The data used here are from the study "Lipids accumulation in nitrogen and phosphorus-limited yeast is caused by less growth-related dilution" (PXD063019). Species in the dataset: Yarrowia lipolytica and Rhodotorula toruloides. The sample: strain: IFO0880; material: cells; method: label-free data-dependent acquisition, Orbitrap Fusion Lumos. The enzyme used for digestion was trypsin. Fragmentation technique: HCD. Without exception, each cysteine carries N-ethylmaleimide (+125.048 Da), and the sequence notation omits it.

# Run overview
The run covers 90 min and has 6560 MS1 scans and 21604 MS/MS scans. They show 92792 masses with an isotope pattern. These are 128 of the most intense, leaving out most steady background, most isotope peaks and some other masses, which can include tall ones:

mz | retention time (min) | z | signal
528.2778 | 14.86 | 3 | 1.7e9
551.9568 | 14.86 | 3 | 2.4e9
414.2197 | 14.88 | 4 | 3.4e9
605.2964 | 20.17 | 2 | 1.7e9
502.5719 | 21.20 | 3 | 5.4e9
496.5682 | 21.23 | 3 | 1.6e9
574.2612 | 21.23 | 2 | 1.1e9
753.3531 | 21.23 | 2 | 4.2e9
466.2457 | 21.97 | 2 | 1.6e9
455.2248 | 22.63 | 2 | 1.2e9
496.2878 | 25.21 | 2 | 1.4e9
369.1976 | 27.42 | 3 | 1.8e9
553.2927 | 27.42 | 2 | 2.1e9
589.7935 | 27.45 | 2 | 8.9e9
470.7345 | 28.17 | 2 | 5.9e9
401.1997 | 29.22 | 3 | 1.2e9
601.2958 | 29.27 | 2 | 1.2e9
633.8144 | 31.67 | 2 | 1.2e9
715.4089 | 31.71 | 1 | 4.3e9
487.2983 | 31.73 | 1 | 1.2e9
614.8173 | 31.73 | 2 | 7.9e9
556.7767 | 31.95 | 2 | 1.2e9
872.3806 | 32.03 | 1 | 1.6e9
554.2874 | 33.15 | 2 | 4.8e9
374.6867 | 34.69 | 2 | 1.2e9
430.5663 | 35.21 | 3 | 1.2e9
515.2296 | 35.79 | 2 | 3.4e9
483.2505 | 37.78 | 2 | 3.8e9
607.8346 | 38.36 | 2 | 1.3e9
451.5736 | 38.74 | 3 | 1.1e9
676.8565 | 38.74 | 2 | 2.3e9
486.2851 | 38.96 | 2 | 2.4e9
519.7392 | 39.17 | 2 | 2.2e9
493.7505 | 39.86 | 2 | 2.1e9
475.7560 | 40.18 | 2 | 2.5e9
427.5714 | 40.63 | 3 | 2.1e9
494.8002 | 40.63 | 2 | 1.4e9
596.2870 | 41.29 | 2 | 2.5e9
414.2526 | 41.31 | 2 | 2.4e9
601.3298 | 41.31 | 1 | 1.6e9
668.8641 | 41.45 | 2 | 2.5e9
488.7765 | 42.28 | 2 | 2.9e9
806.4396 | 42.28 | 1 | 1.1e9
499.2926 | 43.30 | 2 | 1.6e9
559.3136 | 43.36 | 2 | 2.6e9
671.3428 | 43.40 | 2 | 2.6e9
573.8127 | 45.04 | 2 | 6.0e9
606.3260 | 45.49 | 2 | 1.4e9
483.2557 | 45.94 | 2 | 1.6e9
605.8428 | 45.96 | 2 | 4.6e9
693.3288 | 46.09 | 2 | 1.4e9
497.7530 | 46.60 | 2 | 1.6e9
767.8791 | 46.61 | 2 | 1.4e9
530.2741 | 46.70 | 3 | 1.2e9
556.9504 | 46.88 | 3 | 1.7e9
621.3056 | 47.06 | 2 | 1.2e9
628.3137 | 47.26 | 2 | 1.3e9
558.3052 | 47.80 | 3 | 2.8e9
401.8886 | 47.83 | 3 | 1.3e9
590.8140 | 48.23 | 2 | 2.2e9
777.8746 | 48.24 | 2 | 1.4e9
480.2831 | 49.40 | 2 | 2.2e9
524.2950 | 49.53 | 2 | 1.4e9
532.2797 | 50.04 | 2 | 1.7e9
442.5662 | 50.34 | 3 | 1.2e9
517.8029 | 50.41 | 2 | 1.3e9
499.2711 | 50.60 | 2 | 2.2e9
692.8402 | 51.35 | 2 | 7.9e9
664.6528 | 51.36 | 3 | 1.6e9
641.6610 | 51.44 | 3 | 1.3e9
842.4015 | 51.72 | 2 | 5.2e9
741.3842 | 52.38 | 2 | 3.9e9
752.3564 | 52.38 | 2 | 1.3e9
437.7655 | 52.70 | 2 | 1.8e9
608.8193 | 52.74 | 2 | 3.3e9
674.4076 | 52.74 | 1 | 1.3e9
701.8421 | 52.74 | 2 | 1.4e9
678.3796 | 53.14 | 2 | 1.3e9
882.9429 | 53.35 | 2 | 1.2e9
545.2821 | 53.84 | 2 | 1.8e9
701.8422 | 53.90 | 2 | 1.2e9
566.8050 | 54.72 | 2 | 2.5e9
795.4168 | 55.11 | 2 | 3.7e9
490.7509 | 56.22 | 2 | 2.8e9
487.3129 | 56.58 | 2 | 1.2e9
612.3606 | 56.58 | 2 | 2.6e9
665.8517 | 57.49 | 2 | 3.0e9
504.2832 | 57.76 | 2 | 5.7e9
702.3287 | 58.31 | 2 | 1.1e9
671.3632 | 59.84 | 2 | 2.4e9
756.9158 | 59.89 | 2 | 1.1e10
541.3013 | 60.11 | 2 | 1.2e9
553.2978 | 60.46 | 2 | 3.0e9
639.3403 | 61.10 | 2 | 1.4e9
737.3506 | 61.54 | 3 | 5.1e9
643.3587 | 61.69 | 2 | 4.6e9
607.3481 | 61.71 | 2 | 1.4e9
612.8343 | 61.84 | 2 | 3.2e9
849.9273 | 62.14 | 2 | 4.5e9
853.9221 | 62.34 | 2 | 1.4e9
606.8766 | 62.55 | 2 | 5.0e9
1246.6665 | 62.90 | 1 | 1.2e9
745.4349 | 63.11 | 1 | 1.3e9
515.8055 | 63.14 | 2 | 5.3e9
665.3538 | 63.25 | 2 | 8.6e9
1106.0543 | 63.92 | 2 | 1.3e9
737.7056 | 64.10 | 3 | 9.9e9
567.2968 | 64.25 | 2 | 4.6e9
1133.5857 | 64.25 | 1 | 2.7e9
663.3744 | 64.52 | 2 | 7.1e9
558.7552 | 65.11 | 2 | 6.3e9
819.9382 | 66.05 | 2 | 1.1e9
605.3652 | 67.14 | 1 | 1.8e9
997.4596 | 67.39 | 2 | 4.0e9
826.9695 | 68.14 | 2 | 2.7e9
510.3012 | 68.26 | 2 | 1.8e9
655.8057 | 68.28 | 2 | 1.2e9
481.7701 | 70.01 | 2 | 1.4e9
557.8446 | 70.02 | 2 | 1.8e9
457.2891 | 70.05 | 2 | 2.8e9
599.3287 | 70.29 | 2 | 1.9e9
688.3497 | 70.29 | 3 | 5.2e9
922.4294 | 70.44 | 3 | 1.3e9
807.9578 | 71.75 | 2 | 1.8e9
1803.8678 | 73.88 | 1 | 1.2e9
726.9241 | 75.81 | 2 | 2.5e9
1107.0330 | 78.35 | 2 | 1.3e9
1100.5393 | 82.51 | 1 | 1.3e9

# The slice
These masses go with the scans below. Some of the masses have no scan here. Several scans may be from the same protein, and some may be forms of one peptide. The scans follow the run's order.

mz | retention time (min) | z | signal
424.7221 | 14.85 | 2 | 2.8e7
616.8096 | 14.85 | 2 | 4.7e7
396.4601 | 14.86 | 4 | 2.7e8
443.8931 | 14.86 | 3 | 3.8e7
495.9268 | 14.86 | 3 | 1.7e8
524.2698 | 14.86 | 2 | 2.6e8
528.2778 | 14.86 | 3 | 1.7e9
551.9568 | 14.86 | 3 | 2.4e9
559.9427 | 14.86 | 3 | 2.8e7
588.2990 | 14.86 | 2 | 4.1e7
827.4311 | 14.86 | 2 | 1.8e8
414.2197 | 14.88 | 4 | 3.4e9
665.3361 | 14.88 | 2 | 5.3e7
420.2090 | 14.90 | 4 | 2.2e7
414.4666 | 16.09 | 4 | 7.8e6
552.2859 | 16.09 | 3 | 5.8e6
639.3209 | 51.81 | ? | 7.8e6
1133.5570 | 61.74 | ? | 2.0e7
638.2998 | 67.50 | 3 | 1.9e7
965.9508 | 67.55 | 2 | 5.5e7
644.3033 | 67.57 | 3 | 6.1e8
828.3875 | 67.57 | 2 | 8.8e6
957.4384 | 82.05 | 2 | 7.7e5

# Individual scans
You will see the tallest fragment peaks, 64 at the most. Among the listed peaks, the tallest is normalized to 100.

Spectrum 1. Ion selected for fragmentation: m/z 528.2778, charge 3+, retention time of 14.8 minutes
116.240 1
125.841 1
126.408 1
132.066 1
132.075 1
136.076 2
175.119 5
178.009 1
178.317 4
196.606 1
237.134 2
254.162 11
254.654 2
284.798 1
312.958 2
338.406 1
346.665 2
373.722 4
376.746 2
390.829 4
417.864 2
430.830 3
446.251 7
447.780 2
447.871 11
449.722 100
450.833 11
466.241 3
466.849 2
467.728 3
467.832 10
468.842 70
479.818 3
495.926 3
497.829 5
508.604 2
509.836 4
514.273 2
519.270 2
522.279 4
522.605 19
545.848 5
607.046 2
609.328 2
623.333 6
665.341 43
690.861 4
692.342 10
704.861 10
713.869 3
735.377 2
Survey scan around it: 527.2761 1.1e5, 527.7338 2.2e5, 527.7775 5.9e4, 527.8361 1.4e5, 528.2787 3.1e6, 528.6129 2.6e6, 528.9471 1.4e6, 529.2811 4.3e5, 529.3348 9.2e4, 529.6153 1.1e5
Identified fragments: 136.076 is immonium Y, 175.119 is y1, 237.134 is b2-NH3, 254.162 is b2, 446.251 is b8^2, 466.241 is y4, 495.926 is y13^3, 519.270 is b5-NH3, 522.279 is precursor-H2O^3, 522.605 is precursor-NH3^3, 623.333 is b12^2, 665.341 is y12^2, 692.342 is y6, 704.861 is b13^2
What it could be:
1) PRPGQAQRPEGAYR - high

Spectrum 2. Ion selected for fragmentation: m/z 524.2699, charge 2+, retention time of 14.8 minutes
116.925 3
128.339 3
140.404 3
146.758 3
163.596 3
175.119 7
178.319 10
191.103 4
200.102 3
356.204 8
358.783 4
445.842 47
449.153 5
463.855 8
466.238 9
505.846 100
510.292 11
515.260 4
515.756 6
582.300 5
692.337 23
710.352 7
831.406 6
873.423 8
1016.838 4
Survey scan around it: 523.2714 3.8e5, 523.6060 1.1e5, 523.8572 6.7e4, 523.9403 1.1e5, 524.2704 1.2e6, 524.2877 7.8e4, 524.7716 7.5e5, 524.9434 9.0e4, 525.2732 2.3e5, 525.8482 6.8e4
Compared with scan 1, the neutral mass is about 535.29 Da lighter. The two peak together, so the shorter may have broken off the longer in the ion source. Shared peaks include that scan's y1, y4 and y6.
Identified fragments: 175.119 is y1, 200.102 is b2, 356.204 is b3, 466.238 is y4, 515.260 is precursor-H2O^2, 515.756 is precursor-NH3^2, 582.300 is b5, 692.337 is y6, 710.352 is b7, 831.406 is y7-NH3, 873.423 is b8
What it could be:
1) AQRPEGAYR - very high

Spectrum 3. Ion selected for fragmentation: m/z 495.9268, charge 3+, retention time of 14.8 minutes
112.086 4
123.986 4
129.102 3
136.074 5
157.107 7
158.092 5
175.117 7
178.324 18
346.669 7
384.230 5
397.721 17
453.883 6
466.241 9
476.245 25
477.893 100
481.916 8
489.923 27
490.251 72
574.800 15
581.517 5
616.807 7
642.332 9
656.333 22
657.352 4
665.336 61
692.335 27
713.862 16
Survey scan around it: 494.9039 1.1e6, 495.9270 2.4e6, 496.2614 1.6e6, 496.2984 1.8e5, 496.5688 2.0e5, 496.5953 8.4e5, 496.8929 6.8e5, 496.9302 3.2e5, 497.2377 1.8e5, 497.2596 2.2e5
Against scan 1, the neutral mass is about 97.05 Da lighter. The two peak together, so the shorter may have broken off the longer in the ion source. Recurring here: scan 1's y1, y4, y6 and y12^2. Moved by the same mass, divided by the ion's charge: scan 1's b8^2 to 397.721 (b7^2 here), b12^2 to 574.800 (b11^2 here), b13^2 to 656.333 (b12^2 here).
Identified fragments: 112.086 is immonium R-NH3, 136.074 is immonium Y, 157.107 is y1-H2O, 158.092 is y1-NH3, 175.117 is y1, 346.669 is y6^2, 397.721 is b7^2, 466.241 is y4, 489.923 is precursor-H2O^3, 490.251 is precursor-NH3^3, 574.800 is b11^2, 616.807 is y11^2, 656.333 is b12^2, 665.336 is y12^2, 692.335 is y6
What it could be:
1) RPGQAQRPEGAYR - very high

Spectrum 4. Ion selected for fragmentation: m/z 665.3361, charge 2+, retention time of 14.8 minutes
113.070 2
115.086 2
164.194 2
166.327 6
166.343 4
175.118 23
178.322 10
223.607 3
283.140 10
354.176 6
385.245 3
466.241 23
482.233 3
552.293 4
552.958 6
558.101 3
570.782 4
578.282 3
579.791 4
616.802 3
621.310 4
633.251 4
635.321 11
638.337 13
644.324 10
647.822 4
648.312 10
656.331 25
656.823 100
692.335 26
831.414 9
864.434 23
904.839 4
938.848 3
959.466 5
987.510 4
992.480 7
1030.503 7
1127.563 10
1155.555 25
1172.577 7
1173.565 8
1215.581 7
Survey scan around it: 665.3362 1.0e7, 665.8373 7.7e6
Relative to scan 3, this peptide measures about 156.10 Da lighter. The peaks in common include that scan's y1, y4, y6 and y11^2. Shifted by that mass, divided by the ion's charge: scan 3's b12^2 to 578.282 (b11^2 here).
Identified fragments: 175.118 is y1, 283.140 is b3, 354.176 is b4, 466.241 is y4, 482.233 is b5, 578.282 is b11^2, 579.791 is y10-NH3^2, 616.802 is y11^2, 621.310 is b6-NH3, 638.337 is b6, 656.331 is precursor-H2O^2, 656.823 is precursor-NH3^2, 692.335 is y6, 831.414 is y7-NH3, 864.434 is b8, 959.466 is y8-NH3, 992.480 is b10, 1030.503 is y9-NH3, 1127.563 is a11, 1155.555 is b11, 1215.581 is y11-NH3
What it could be:
1) PGQAQRPEGAYR - very high

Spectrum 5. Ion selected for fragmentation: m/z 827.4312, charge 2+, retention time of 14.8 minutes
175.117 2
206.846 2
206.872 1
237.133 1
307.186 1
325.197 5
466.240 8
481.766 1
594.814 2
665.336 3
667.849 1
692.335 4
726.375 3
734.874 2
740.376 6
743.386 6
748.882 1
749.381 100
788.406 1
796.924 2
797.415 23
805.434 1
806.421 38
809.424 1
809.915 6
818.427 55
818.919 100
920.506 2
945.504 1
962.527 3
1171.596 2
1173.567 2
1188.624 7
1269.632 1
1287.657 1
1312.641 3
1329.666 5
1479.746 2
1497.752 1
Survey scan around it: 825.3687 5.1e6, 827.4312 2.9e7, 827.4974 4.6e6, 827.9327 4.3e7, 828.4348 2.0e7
Relative to scan 1, this peptide measures about 71.04 Da heavier. The two peak together, so the shorter may have broken off the longer in the ion source. Shared peaks include scan 1's y1, y4, y6 and y12^2. Shifted by that mass, divided by the ion's charge: scan 1's b2 to 325.197 (b3 here), b8^2 to 481.766 (b9^2 here), b13^2 to 740.376 (b14^2 here).
Identified fragments: 175.117 is y1, 307.186 is b3-H2O, 325.197 is b3, 466.240 is y4, 481.766 is b9^2, 594.814 is b11^2, 665.336 is y12^2, 692.335 is y6, 734.874 is y13-NH3^2, 740.376 is b14^2, 743.386 is y13^2, 806.421 is b8, 818.427 is precursor-H2O^2, 818.919 is precursor-NH3^2, 945.504 is b9-NH3, 962.527 is b9, 1171.596 is b11-NH3, 1188.624 is b11, 1312.641 is y12-NH3, 1329.666 is y12, 1479.746 is b14
What it could be:
1) APRPGQAQRPEGAYR - high

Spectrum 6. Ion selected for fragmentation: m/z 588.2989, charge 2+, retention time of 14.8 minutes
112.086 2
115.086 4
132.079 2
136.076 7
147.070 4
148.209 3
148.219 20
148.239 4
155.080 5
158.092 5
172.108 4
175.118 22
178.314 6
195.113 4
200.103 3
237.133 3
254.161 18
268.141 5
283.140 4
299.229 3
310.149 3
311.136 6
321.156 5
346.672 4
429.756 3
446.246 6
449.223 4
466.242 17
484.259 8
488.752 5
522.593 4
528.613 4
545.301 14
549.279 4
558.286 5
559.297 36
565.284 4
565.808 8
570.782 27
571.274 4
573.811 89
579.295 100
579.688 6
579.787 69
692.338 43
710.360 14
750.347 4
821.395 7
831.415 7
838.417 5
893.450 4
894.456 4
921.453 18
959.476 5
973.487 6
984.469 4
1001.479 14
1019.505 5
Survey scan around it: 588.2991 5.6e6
Against scan 2, this peptide measures about 128.06 Da heavier. The two peak together, so the shorter may have broken off the longer in the ion source. The peaks in common include scan 2's y1, y4 and y6. Moved by the same mass: scan 2's b3 to 484.259 (b4 here), b5 to 710.360 (b6 here), b7 to 838.417 (b8 here), b8 to 1001.479 (b9 here).
Identified fragments: 112.086 is immonium R-NH3, 136.076 is immonium Y, 158.092 is y1-NH3, 172.108 is a2, 175.118 is y1, 200.103 is b2, 254.161 is RP internal, 310.149 is b3-H2O, 311.136 is b3-NH3, 321.156 is y2-NH3, 346.672 is y6^2, 466.242 is y4, 484.259 is b4, 488.752 is y8^2, 579.295 is precursor-H2O^2, 579.787 is precursor-NH3^2, 692.338 is y6, 710.360 is b6, 821.395 is b8-NH3, 831.415 is y7-NH3, 838.417 is b8, 959.476 is y8-NH3, 973.487 is a9, 1001.479 is b9
What it could be:
1) QAQRPEGAYR - very high

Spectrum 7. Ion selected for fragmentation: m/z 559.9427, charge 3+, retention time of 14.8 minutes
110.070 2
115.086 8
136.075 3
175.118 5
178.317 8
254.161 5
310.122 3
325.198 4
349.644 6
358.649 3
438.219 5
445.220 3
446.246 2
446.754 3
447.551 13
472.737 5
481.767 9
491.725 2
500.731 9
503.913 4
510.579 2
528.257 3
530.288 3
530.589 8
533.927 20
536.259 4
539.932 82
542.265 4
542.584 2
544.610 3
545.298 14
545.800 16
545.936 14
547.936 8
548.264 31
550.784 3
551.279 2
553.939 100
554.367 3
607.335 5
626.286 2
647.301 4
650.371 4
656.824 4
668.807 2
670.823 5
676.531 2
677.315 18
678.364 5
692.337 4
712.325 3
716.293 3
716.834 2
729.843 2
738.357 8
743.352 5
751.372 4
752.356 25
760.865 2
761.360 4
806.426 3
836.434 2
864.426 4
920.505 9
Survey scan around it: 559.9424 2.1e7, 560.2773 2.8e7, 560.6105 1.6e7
Against scan 5, the neutral mass is about 23.96 Da heavier. The peaks in common include that scan's b3, b8, b9^2 and y1. Moved by the same mass, divided by the ion's charge: that scan's b14^2 to 752.356, y6 to 716.293, y12^2 to 677.315.
Identified fragments: 136.075 is immonium Y, 175.118 is y1, 254.161 is PR internal, 310.122 is y5^2, 325.198 is b3, 349.644 is y6-H2O^2, 358.649 is y6^2, 481.767 is b9^2, 491.725 is y8-H2O^2, 500.731 is y8^2, 503.913 is y13^3, 530.288 is b10^2, 553.939 is precursor-H2O^3, 607.335 is b6, 650.371 is a7, 668.807 is y12-NH3^2, 670.823 is b13^2, 677.315 is y12^2, 678.364 is b7, 716.293 is y6, 743.352 is b14-H2O^2, 752.356 is b14^2, 806.426 is b8
What it could be:
1) APRPGQAQRPEGAYR plus an aluminium ion in place of three protons (+23.958 Da), site not determined - high

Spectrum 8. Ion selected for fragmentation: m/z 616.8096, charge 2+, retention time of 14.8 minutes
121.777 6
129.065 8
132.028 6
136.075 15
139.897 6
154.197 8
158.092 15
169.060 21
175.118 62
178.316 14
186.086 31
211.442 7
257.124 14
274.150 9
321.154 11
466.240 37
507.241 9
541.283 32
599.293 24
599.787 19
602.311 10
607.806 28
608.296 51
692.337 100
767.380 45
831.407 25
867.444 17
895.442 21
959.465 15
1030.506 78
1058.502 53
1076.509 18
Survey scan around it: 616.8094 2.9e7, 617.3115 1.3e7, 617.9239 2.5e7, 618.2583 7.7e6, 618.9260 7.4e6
Compared with scan 6, the neutral mass is about 57.02 Da heavier. The two peak together, so the shorter may have broken off the longer in the ion source. Shared peaks include scan 6's y1, y4 and y6. Moved by the same mass: scan 6's b2 to 257.124 (b3 here), b4 to 541.283 (b5 here), b6 to 767.380 (b7 here), b8 to 895.442 (b9 here), b9 to 1058.502 (b10 here).
Identified fragments: 129.065 is GA internal, 136.075 is immonium Y, 158.092 is a2, 169.060 is b2-NH3, 175.118 is y1, 186.086 is b2, 257.124 is b3, 321.154 is y2-NH3, 466.240 is y4, 541.283 is b5, 607.806 is precursor-H2O^2, 608.296 is precursor-NH3^2, 692.337 is y6, 767.380 is b7, 831.407 is y7-NH3, 867.444 is a9, 895.442 is b9, 959.465 is y8-NH3, 1030.506 is y9-NH3, 1058.502 is b10
What it could be:
1) GQAQRPEGAYR - very high

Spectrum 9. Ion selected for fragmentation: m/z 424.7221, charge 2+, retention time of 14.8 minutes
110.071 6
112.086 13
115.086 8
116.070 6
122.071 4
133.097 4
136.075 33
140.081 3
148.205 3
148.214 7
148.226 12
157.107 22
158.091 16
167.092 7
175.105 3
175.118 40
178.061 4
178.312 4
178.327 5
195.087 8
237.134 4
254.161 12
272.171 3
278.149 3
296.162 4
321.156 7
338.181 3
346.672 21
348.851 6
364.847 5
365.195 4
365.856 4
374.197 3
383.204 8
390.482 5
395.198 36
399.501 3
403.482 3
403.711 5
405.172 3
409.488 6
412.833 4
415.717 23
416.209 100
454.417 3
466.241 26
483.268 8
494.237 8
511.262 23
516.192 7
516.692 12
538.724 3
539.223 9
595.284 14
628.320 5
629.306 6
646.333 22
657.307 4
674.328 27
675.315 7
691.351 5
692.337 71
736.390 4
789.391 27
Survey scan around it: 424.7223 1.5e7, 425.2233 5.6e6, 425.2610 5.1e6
Relative to scan 2, this peptide measures about 199.10 Da lighter. The two peak together, so the shorter may have broken off the longer in the ion source. Shared peaks include scan 2's y1, y4 and y6. Shifted by that mass: scan 2's b5 to 383.204 (b3 here), b7 to 511.262 (b5 here), b8 to 674.328 (b6 here).
Identified fragments: 112.086 is immonium R-NH3, 136.075 is immonium Y, 157.107 is y1-H2O, 158.091 is y1-NH3, 175.118 is y1, 237.134 is b2-NH3, 254.161 is b2, 321.156 is y2-NH3, 338.181 is y2, 346.672 is y6^2, 365.195 is b3-H2O, 383.204 is b3, 415.717 is precursor-H2O^2, 416.209 is precursor-NH3^2, 466.241 is y4, 483.268 is a5, 494.237 is b5-NH3, 511.262 is b5, 595.284 is y5, 646.333 is a6, 674.328 is b6, 675.315 is y6-NH3, 692.337 is y6
What it could be:
1) RPEGAYR - high

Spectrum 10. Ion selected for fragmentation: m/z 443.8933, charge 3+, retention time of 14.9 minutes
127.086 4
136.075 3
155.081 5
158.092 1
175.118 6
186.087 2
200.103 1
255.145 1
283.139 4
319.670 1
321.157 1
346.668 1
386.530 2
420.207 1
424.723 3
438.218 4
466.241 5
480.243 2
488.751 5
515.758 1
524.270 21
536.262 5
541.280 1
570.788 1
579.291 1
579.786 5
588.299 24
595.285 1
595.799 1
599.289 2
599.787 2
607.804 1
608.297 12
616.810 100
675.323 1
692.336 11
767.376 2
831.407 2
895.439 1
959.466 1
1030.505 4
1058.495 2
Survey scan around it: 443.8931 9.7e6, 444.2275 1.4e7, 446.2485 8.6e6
The same neutral mass as scan 4, at another charge and at about the same time. The peaks in common include that scan's b3, y1, y4, y6 and y11^2.
Identified fragments: 127.086 is a2, 136.075 is immonium Y, 155.081 is b2, 158.092 is y1-NH3, 175.118 is y1, 186.087 is GQ internal, 200.103 is QA internal, 255.145 is a3, 283.139 is b3, 319.670 is b6^2, 321.157 is y2-NH3, 346.668 is y6^2, 424.723 is y7^2, 438.218 is precursor-NH3^3, 466.241 is y4, 480.243 is y8-NH3^2, 488.751 is y8^2, 515.758 is y9-NH3^2, 524.270 is y9^2, 579.291 is y10-H2O^2, 579.786 is y10-NH3^2, 588.299 is y10^2, 595.285 is y5, 607.804 is y11-H2O^2, 608.297 is y11-NH3^2, 616.810 is y11^2, 692.336 is y6, 831.407 is y7-NH3, 959.466 is y8-NH3, 1030.505 is y9-NH3
What it could be:
1) PGQAQRPEGAYR - very high

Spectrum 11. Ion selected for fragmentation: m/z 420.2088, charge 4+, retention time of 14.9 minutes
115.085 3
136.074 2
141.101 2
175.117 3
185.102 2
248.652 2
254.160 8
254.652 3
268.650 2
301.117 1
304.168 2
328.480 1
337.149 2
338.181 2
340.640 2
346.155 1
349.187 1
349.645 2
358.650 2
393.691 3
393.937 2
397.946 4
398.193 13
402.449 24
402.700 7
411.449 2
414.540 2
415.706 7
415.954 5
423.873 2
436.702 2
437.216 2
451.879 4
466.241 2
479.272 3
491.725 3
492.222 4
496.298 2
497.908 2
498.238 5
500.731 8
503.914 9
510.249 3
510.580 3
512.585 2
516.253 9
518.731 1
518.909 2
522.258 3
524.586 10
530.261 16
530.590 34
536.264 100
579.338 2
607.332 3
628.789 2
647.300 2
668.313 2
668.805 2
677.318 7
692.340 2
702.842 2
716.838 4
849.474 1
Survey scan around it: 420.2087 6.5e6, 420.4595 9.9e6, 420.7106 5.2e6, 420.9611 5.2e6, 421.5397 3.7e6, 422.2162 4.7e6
The same neutral mass as scan 7, at another charge and at about the same time. Shared peaks include scan 7's b6, y1, y6^2, y8^2, y12^2 and y13^3.
Identified fragments: 136.074 is immonium Y, 141.101 is a2, 175.117 is y1, 254.160 is PR internal, 301.117 is y5-H2O^2, 304.168 is b6^2, 338.181 is y2, 349.645 is y6-H2O^2, 358.650 is y6^2, 402.449 is y14^4, 402.700 is y14^4 iso1, 415.706 is precursor-H2O^4, 415.954 is precursor-NH3^4, 423.873 is b12^3, 436.702 is y7^2, 451.879 is y12^3, 466.241 is y4, 479.272 is b5, 491.725 is y8-H2O^2, 492.222 is y8-NH3^2, 500.731 is y8^2, 503.914 is y13^3, 536.264 is y14^3, 579.338 is a6, 607.332 is b6, 628.789 is y11^2, 668.313 is y12-H2O^2, 668.805 is y12-NH3^2, 677.318 is y12^2
What it could be:
1) APRPGQAQRPEGAYR, carrying an aluminium ion in place of three protons (+23.958 Da) at an undetermined site - high

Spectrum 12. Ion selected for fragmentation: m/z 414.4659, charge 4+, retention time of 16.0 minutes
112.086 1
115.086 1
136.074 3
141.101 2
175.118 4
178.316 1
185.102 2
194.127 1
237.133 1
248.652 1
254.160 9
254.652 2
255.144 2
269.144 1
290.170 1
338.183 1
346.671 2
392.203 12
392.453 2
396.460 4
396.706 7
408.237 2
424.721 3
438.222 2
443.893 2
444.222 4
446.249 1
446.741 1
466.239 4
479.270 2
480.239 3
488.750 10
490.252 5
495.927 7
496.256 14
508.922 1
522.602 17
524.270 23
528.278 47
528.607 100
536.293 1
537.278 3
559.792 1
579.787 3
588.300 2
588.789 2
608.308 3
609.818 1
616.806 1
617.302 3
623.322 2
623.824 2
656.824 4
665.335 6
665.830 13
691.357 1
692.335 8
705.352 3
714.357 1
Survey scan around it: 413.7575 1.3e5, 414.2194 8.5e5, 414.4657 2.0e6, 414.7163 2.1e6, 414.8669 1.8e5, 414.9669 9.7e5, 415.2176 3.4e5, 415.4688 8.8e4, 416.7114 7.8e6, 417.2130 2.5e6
Against scan 5, this peptide measures about 0.99 Da heavier. The peaks in common include scan 5's y1, y4 and y6. Moved by the same mass, divided by the ion's charge: scan 5's y12^2 to 665.830.
Identified fragments: 112.086 is immonium R-NH3, 136.074 is immonium Y, 141.101 is a2, 175.118 is y1, 254.160 is PR internal, 338.183 is y2, 346.671 is y6^2, 396.706 is y14^4, 408.237 is PRPG internal, 424.721 is y7^2, 444.222 is y12^3, 466.239 is y4, 479.270 is b5, 480.239 is y8-NH3^2, 488.750 is y8^2, 496.256 is y13^3, 524.270 is y9^2, 528.607 is y14^3, 537.278 is PRPGQ[Deamidated] internal, 579.787 is y10-H2O^2, 588.789 is y10^2, 608.308 is b6, 617.302 is y11^2, 623.824 is b12^2, 656.824 is y12-H2O^2, 665.830 is y12^2, 692.335 is y6
What it could be:
1) APRPGQ[Deamidated]AQRPEGAYR - high

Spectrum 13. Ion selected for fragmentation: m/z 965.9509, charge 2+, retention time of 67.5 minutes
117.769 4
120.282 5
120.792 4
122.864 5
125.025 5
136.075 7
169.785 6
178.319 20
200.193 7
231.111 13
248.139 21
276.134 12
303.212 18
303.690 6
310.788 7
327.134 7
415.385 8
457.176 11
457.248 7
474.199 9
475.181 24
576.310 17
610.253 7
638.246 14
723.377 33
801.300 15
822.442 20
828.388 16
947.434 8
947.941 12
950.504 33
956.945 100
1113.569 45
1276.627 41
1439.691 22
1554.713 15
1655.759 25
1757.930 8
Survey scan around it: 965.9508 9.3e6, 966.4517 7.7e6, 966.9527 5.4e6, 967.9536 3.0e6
Identified fragments: 136.075 is immonium Y, 248.139 is a2, 276.134 is b2, 303.212 is y2, 327.134 is YY internal, 474.199 is b4-H2O, 475.181 is b4-NH3, 576.310 is y5, 638.246 is b5-NH3, 723.377 is y6, 801.300 is b6-NH3, 822.442 is y7, 828.388 is y13^2, 950.504 is y8, 956.945 is precursor-H2O^2, 1113.569 is y9, 1276.627 is y10, 1439.691 is y11, 1554.713 is y12, 1655.759 is y13
What it could be:
1) QFTDYYYQVFSADRK - very high

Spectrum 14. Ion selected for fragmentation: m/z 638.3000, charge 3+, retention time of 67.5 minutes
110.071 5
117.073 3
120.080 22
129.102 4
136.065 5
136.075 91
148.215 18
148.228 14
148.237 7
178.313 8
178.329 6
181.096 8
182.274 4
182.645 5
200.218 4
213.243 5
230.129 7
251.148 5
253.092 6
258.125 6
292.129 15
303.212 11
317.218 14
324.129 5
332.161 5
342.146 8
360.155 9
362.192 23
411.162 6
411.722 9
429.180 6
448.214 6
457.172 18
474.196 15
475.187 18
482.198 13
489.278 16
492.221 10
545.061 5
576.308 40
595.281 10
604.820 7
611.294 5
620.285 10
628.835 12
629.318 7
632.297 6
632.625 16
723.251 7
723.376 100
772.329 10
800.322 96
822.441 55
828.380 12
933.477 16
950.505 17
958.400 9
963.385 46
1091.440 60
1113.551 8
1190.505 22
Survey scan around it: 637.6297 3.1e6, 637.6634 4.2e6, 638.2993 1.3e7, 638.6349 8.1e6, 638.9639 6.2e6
Identified fragments: 120.080 is immonium F, 129.102 is y1-H2O, 136.075 is immonium Y, 258.125 is b2-H2O, 292.129 is YQ internal, 303.212 is y2, 360.155 is b3-NH3, 362.192 is y6^2, 411.722 is y7^2, 457.172 is b4-NH3, 474.196 is b4, 489.278 is y4, 576.308 is y5, 632.297 is precursor-H2O^3, 632.625 is precursor-NH3^3, 723.376 is y6, 772.329 is a6, 800.322 is b6, 822.441 is y7, 933.477 is y8-NH3, 950.505 is y8, 963.385 is b7, 1091.440 is b8, 1113.551 is y9, 1190.505 is b9
What it could be:
1) QFTD[Dehydrated]YYYQVFSADRK - very low
2) QFT[Dehydrated]DYYYQVFSADRK - very low
The fragments leave the site open.

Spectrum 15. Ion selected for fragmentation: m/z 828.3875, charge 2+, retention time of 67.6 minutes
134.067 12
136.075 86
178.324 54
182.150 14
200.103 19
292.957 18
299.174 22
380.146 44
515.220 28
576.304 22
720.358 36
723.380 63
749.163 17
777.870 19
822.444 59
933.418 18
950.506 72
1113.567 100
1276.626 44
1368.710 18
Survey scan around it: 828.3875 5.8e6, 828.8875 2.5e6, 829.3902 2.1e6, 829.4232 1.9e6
Relative to scan 13, the neutral mass is about 275.13 Da lighter. The two peak together, so the shorter may have broken off the longer in the ion source. Shared peaks include scan 13's y5, y6, y7, y8, y9 and y10.
Identified fragments: 136.075 is immonium Y, 380.146 is b3, 576.304 is y5, 720.358 is y11^2, 723.380 is y6, 777.870 is y12^2, 822.444 is y7, 950.506 is y8, 1113.567 is y9, 1276.626 is y10
What it could be:
1) TDYYYQVFSADRK - very high

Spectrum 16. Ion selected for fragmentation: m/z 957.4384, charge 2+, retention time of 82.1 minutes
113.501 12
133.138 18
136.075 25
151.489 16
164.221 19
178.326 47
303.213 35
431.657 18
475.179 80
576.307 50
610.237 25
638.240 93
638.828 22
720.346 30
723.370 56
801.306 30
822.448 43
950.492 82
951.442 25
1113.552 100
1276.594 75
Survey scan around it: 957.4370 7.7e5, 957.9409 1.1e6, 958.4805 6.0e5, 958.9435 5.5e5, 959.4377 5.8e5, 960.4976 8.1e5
Against scan 13, the neutral mass is about 17.03 Da lighter. Shared peaks include scan 13's y2, y5, y6, y7, y8 and y9.
Identified fragments: 136.075 is immonium Y, 303.213 is y2, 475.179 is b4, 576.307 is y5, 638.240 is b5, 638.828 is y10^2, 720.346 is y11^2, 723.370 is y6, 801.306 is b6, 822.448 is y7, 950.492 is y8, 1113.552 is y9
What it could be:
1) [Gln->pyro-Glu]-QFTDYYYQVFSADRK - very high

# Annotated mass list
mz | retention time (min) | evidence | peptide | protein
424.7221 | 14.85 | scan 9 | RPEGAYR | BY PROTMAP: gi|472588454|gb|EMS25926.1| 40S ribosomal protein s10 [Rhodosporidium toruloides NP11] gi|647396246|emb|CDR38270.1| RHTO0S03e07228g1_1 [Rhodosporidium toruloides] (A0A0K3C7U8)
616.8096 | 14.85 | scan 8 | GQAQRPEGAYR | BY PROTMAP: gi|472588454|gb|EMS25926.1| 40S ribosomal protein s10 [Rhodosporidium toruloides NP11] gi|647396246|emb|CDR38270.1| RHTO0S03e07228g1_1 [Rhodosporidium toruloides] (A0A0K3C7U8)
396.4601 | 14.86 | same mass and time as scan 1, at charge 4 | PRPGQAQRPEGAYR | BY PROTMAP: gi|472588454|gb|EMS25926.1| 40S ribosomal protein s10 [Rhodosporidium toruloides NP11] gi|647396246|emb|CDR38270.1| RHTO0S03e07228g1_1 [Rhodosporidium toruloides] (A0A0K3C7U8)
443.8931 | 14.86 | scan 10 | PGQAQRPEGAYR | BY PROTMAP: gi|472588454|gb|EMS25926.1| 40S ribosomal protein s10 [Rhodosporidium toruloides NP11] gi|647396246|emb|CDR38270.1| RHTO0S03e07228g1_1 [Rhodosporidium toruloides] (A0A0K3C7U8)
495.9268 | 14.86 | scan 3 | RPGQAQRPEGAYR | BY PROTMAP: gi|472588454|gb|EMS25926.1| 40S ribosomal protein s10 [Rhodosporidium toruloides NP11] gi|647396246|emb|CDR38270.1| RHTO0S03e07228g1_1 [Rhodosporidium toruloides] (A0A0K3C7U8)
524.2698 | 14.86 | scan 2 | AQRPEGAYR | BY PROTMAP: gi|472588454|gb|EMS25926.1| 40S ribosomal protein s10 [Rhodosporidium toruloides NP11] gi|647396246|emb|CDR38270.1| RHTO0S03e07228g1_1 [Rhodosporidium toruloides] (A0A0K3C7U8)
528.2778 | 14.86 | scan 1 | PRPGQAQRPEGAYR | BY PROTMAP: gi|472588454|gb|EMS25926.1| 40S ribosomal protein s10 [Rhodosporidium toruloides NP11] gi|647396246|emb|CDR38270.1| RHTO0S03e07228g1_1 [Rhodosporidium toruloides] (A0A0K3C7U8)
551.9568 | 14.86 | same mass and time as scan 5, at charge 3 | APRPGQAQRPEGAYR | BY PROTMAP: gi|472588454|gb|EMS25926.1| 40S ribosomal protein s10 [Rhodosporidium toruloides NP11] gi|647396246|emb|CDR38270.1| RHTO0S03e07228g1_1 [Rhodosporidium toruloides] (A0A0K3C7U8)
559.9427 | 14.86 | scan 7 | APRPGQAQRPEGAYR with an aluminium ion in place of three protons (+23.958 Da); the site is not settled | BY PROTMAP: gi|472588454|gb|EMS25926.1| 40S ribosomal protein s10 [Rhodosporidium toruloides NP11] gi|647396246|emb|CDR38270.1| RHTO0S03e07228g1_1 [Rhodosporidium toruloides] (A0A0K3C7U8)
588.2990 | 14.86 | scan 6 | QAQRPEGAYR | BY PROTMAP: gi|472588454|gb|EMS25926.1| 40S ribosomal protein s10 [Rhodosporidium toruloides NP11] gi|647396246|emb|CDR38270.1| RHTO0S03e07228g1_1 [Rhodosporidium toruloides] (A0A0K3C7U8)
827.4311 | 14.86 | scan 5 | APRPGQAQRPEGAYR | BY PROTMAP: gi|472588454|gb|EMS25926.1| 40S ribosomal protein s10 [Rhodosporidium toruloides NP11] gi|647396246|emb|CDR38270.1| RHTO0S03e07228g1_1 [Rhodosporidium toruloides] (A0A0K3C7U8)
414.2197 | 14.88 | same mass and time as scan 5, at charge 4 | APRPGQAQRPEGAYR | BY PROTMAP: gi|472588454|gb|EMS25926.1| 40S ribosomal protein s10 [Rhodosporidium toruloides NP11] gi|647396246|emb|CDR38270.1| RHTO0S03e07228g1_1 [Rhodosporidium toruloides] (A0A0K3C7U8)
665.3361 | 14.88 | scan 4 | PGQAQRPEGAYR | BY PROTMAP: gi|472588454|gb|EMS25926.1| 40S ribosomal protein s10 [Rhodosporidium toruloides NP11] gi|647396246|emb|CDR38270.1| RHTO0S03e07228g1_1 [Rhodosporidium toruloides] (A0A0K3C7U8)
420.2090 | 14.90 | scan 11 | APRPGQAQRPEGAYR with an aluminium ion in place of three protons (+23.958 Da); the site is not settled | BY PROTMAP: gi|472588454|gb|EMS25926.1| 40S ribosomal protein s10 [Rhodosporidium toruloides NP11] gi|647396246|emb|CDR38270.1| RHTO0S03e07228g1_1 [Rhodosporidium toruloides] (A0A0K3C7U8)
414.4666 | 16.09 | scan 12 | APRPGQ[Deamidated]AQRPEGAYR | BY PROTMAP: gi|472588454|gb|EMS25926.1| 40S ribosomal protein s10 [Rhodosporidium toruloides NP11] gi|647396246|emb|CDR38270.1| RHTO0S03e07228g1_1 [Rhodosporidium toruloides] (A0A0K3C7U8)
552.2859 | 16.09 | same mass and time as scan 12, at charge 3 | APRPGQ[Deamidated]AQRPEGAYR | BY PROTMAP: gi|472588454|gb|EMS25926.1| 40S ribosomal protein s10 [Rhodosporidium toruloides NP11] gi|647396246|emb|CDR38270.1| RHTO0S03e07228g1_1 [Rhodosporidium toruloides] (A0A0K3C7U8)
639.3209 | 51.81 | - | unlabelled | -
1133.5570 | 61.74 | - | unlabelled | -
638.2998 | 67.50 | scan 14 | QFTD[Dehydrated]YYYQVFSADRK (only a guess) | Nuclear transport factor 2 (A0A061B070), if the peptide is right
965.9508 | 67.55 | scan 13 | QFTDYYYQVFSADRK | Nuclear transport factor 2 (A0A061B070)
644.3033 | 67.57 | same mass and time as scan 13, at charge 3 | QFTDYYYQVFSADRK | Nuclear transport factor 2 (A0A061B070)
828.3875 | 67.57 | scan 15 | TDYYYQVFSADRK | Nuclear transport factor 2 (A0A061B070)
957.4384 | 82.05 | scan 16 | [Gln->pyro-Glu]-QFTDYYYQVFSADRK | Nuclear transport factor 2 (A0A061B070)

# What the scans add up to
- Scans 1, 2, 3, 4, 5, 6, 7, 8, 9, 10, 11 and 12: 8 peptides of BY PROTMAP: gi|472588454|gb|EMS25926.1| 40S ribosomal protein s10 [Rhodosporidium toruloides NP11] gi|647396246|emb|CDR38270.1| RHTO0S03e07228g1_1 [Rhodosporidium toruloides] (FGENESH: predicted gene_1.568, A0A0K3C7U8). These scans cover residues 97-111 of its 151 residues.
- Scans 13, 15 and 16: 2 peptides of Nuclear transport factor 2 (FGENESH: predicted gene_7.145, A0A061B070). These scans cover residues 10-24 of its 124 residues. Scan 14 may belong here too.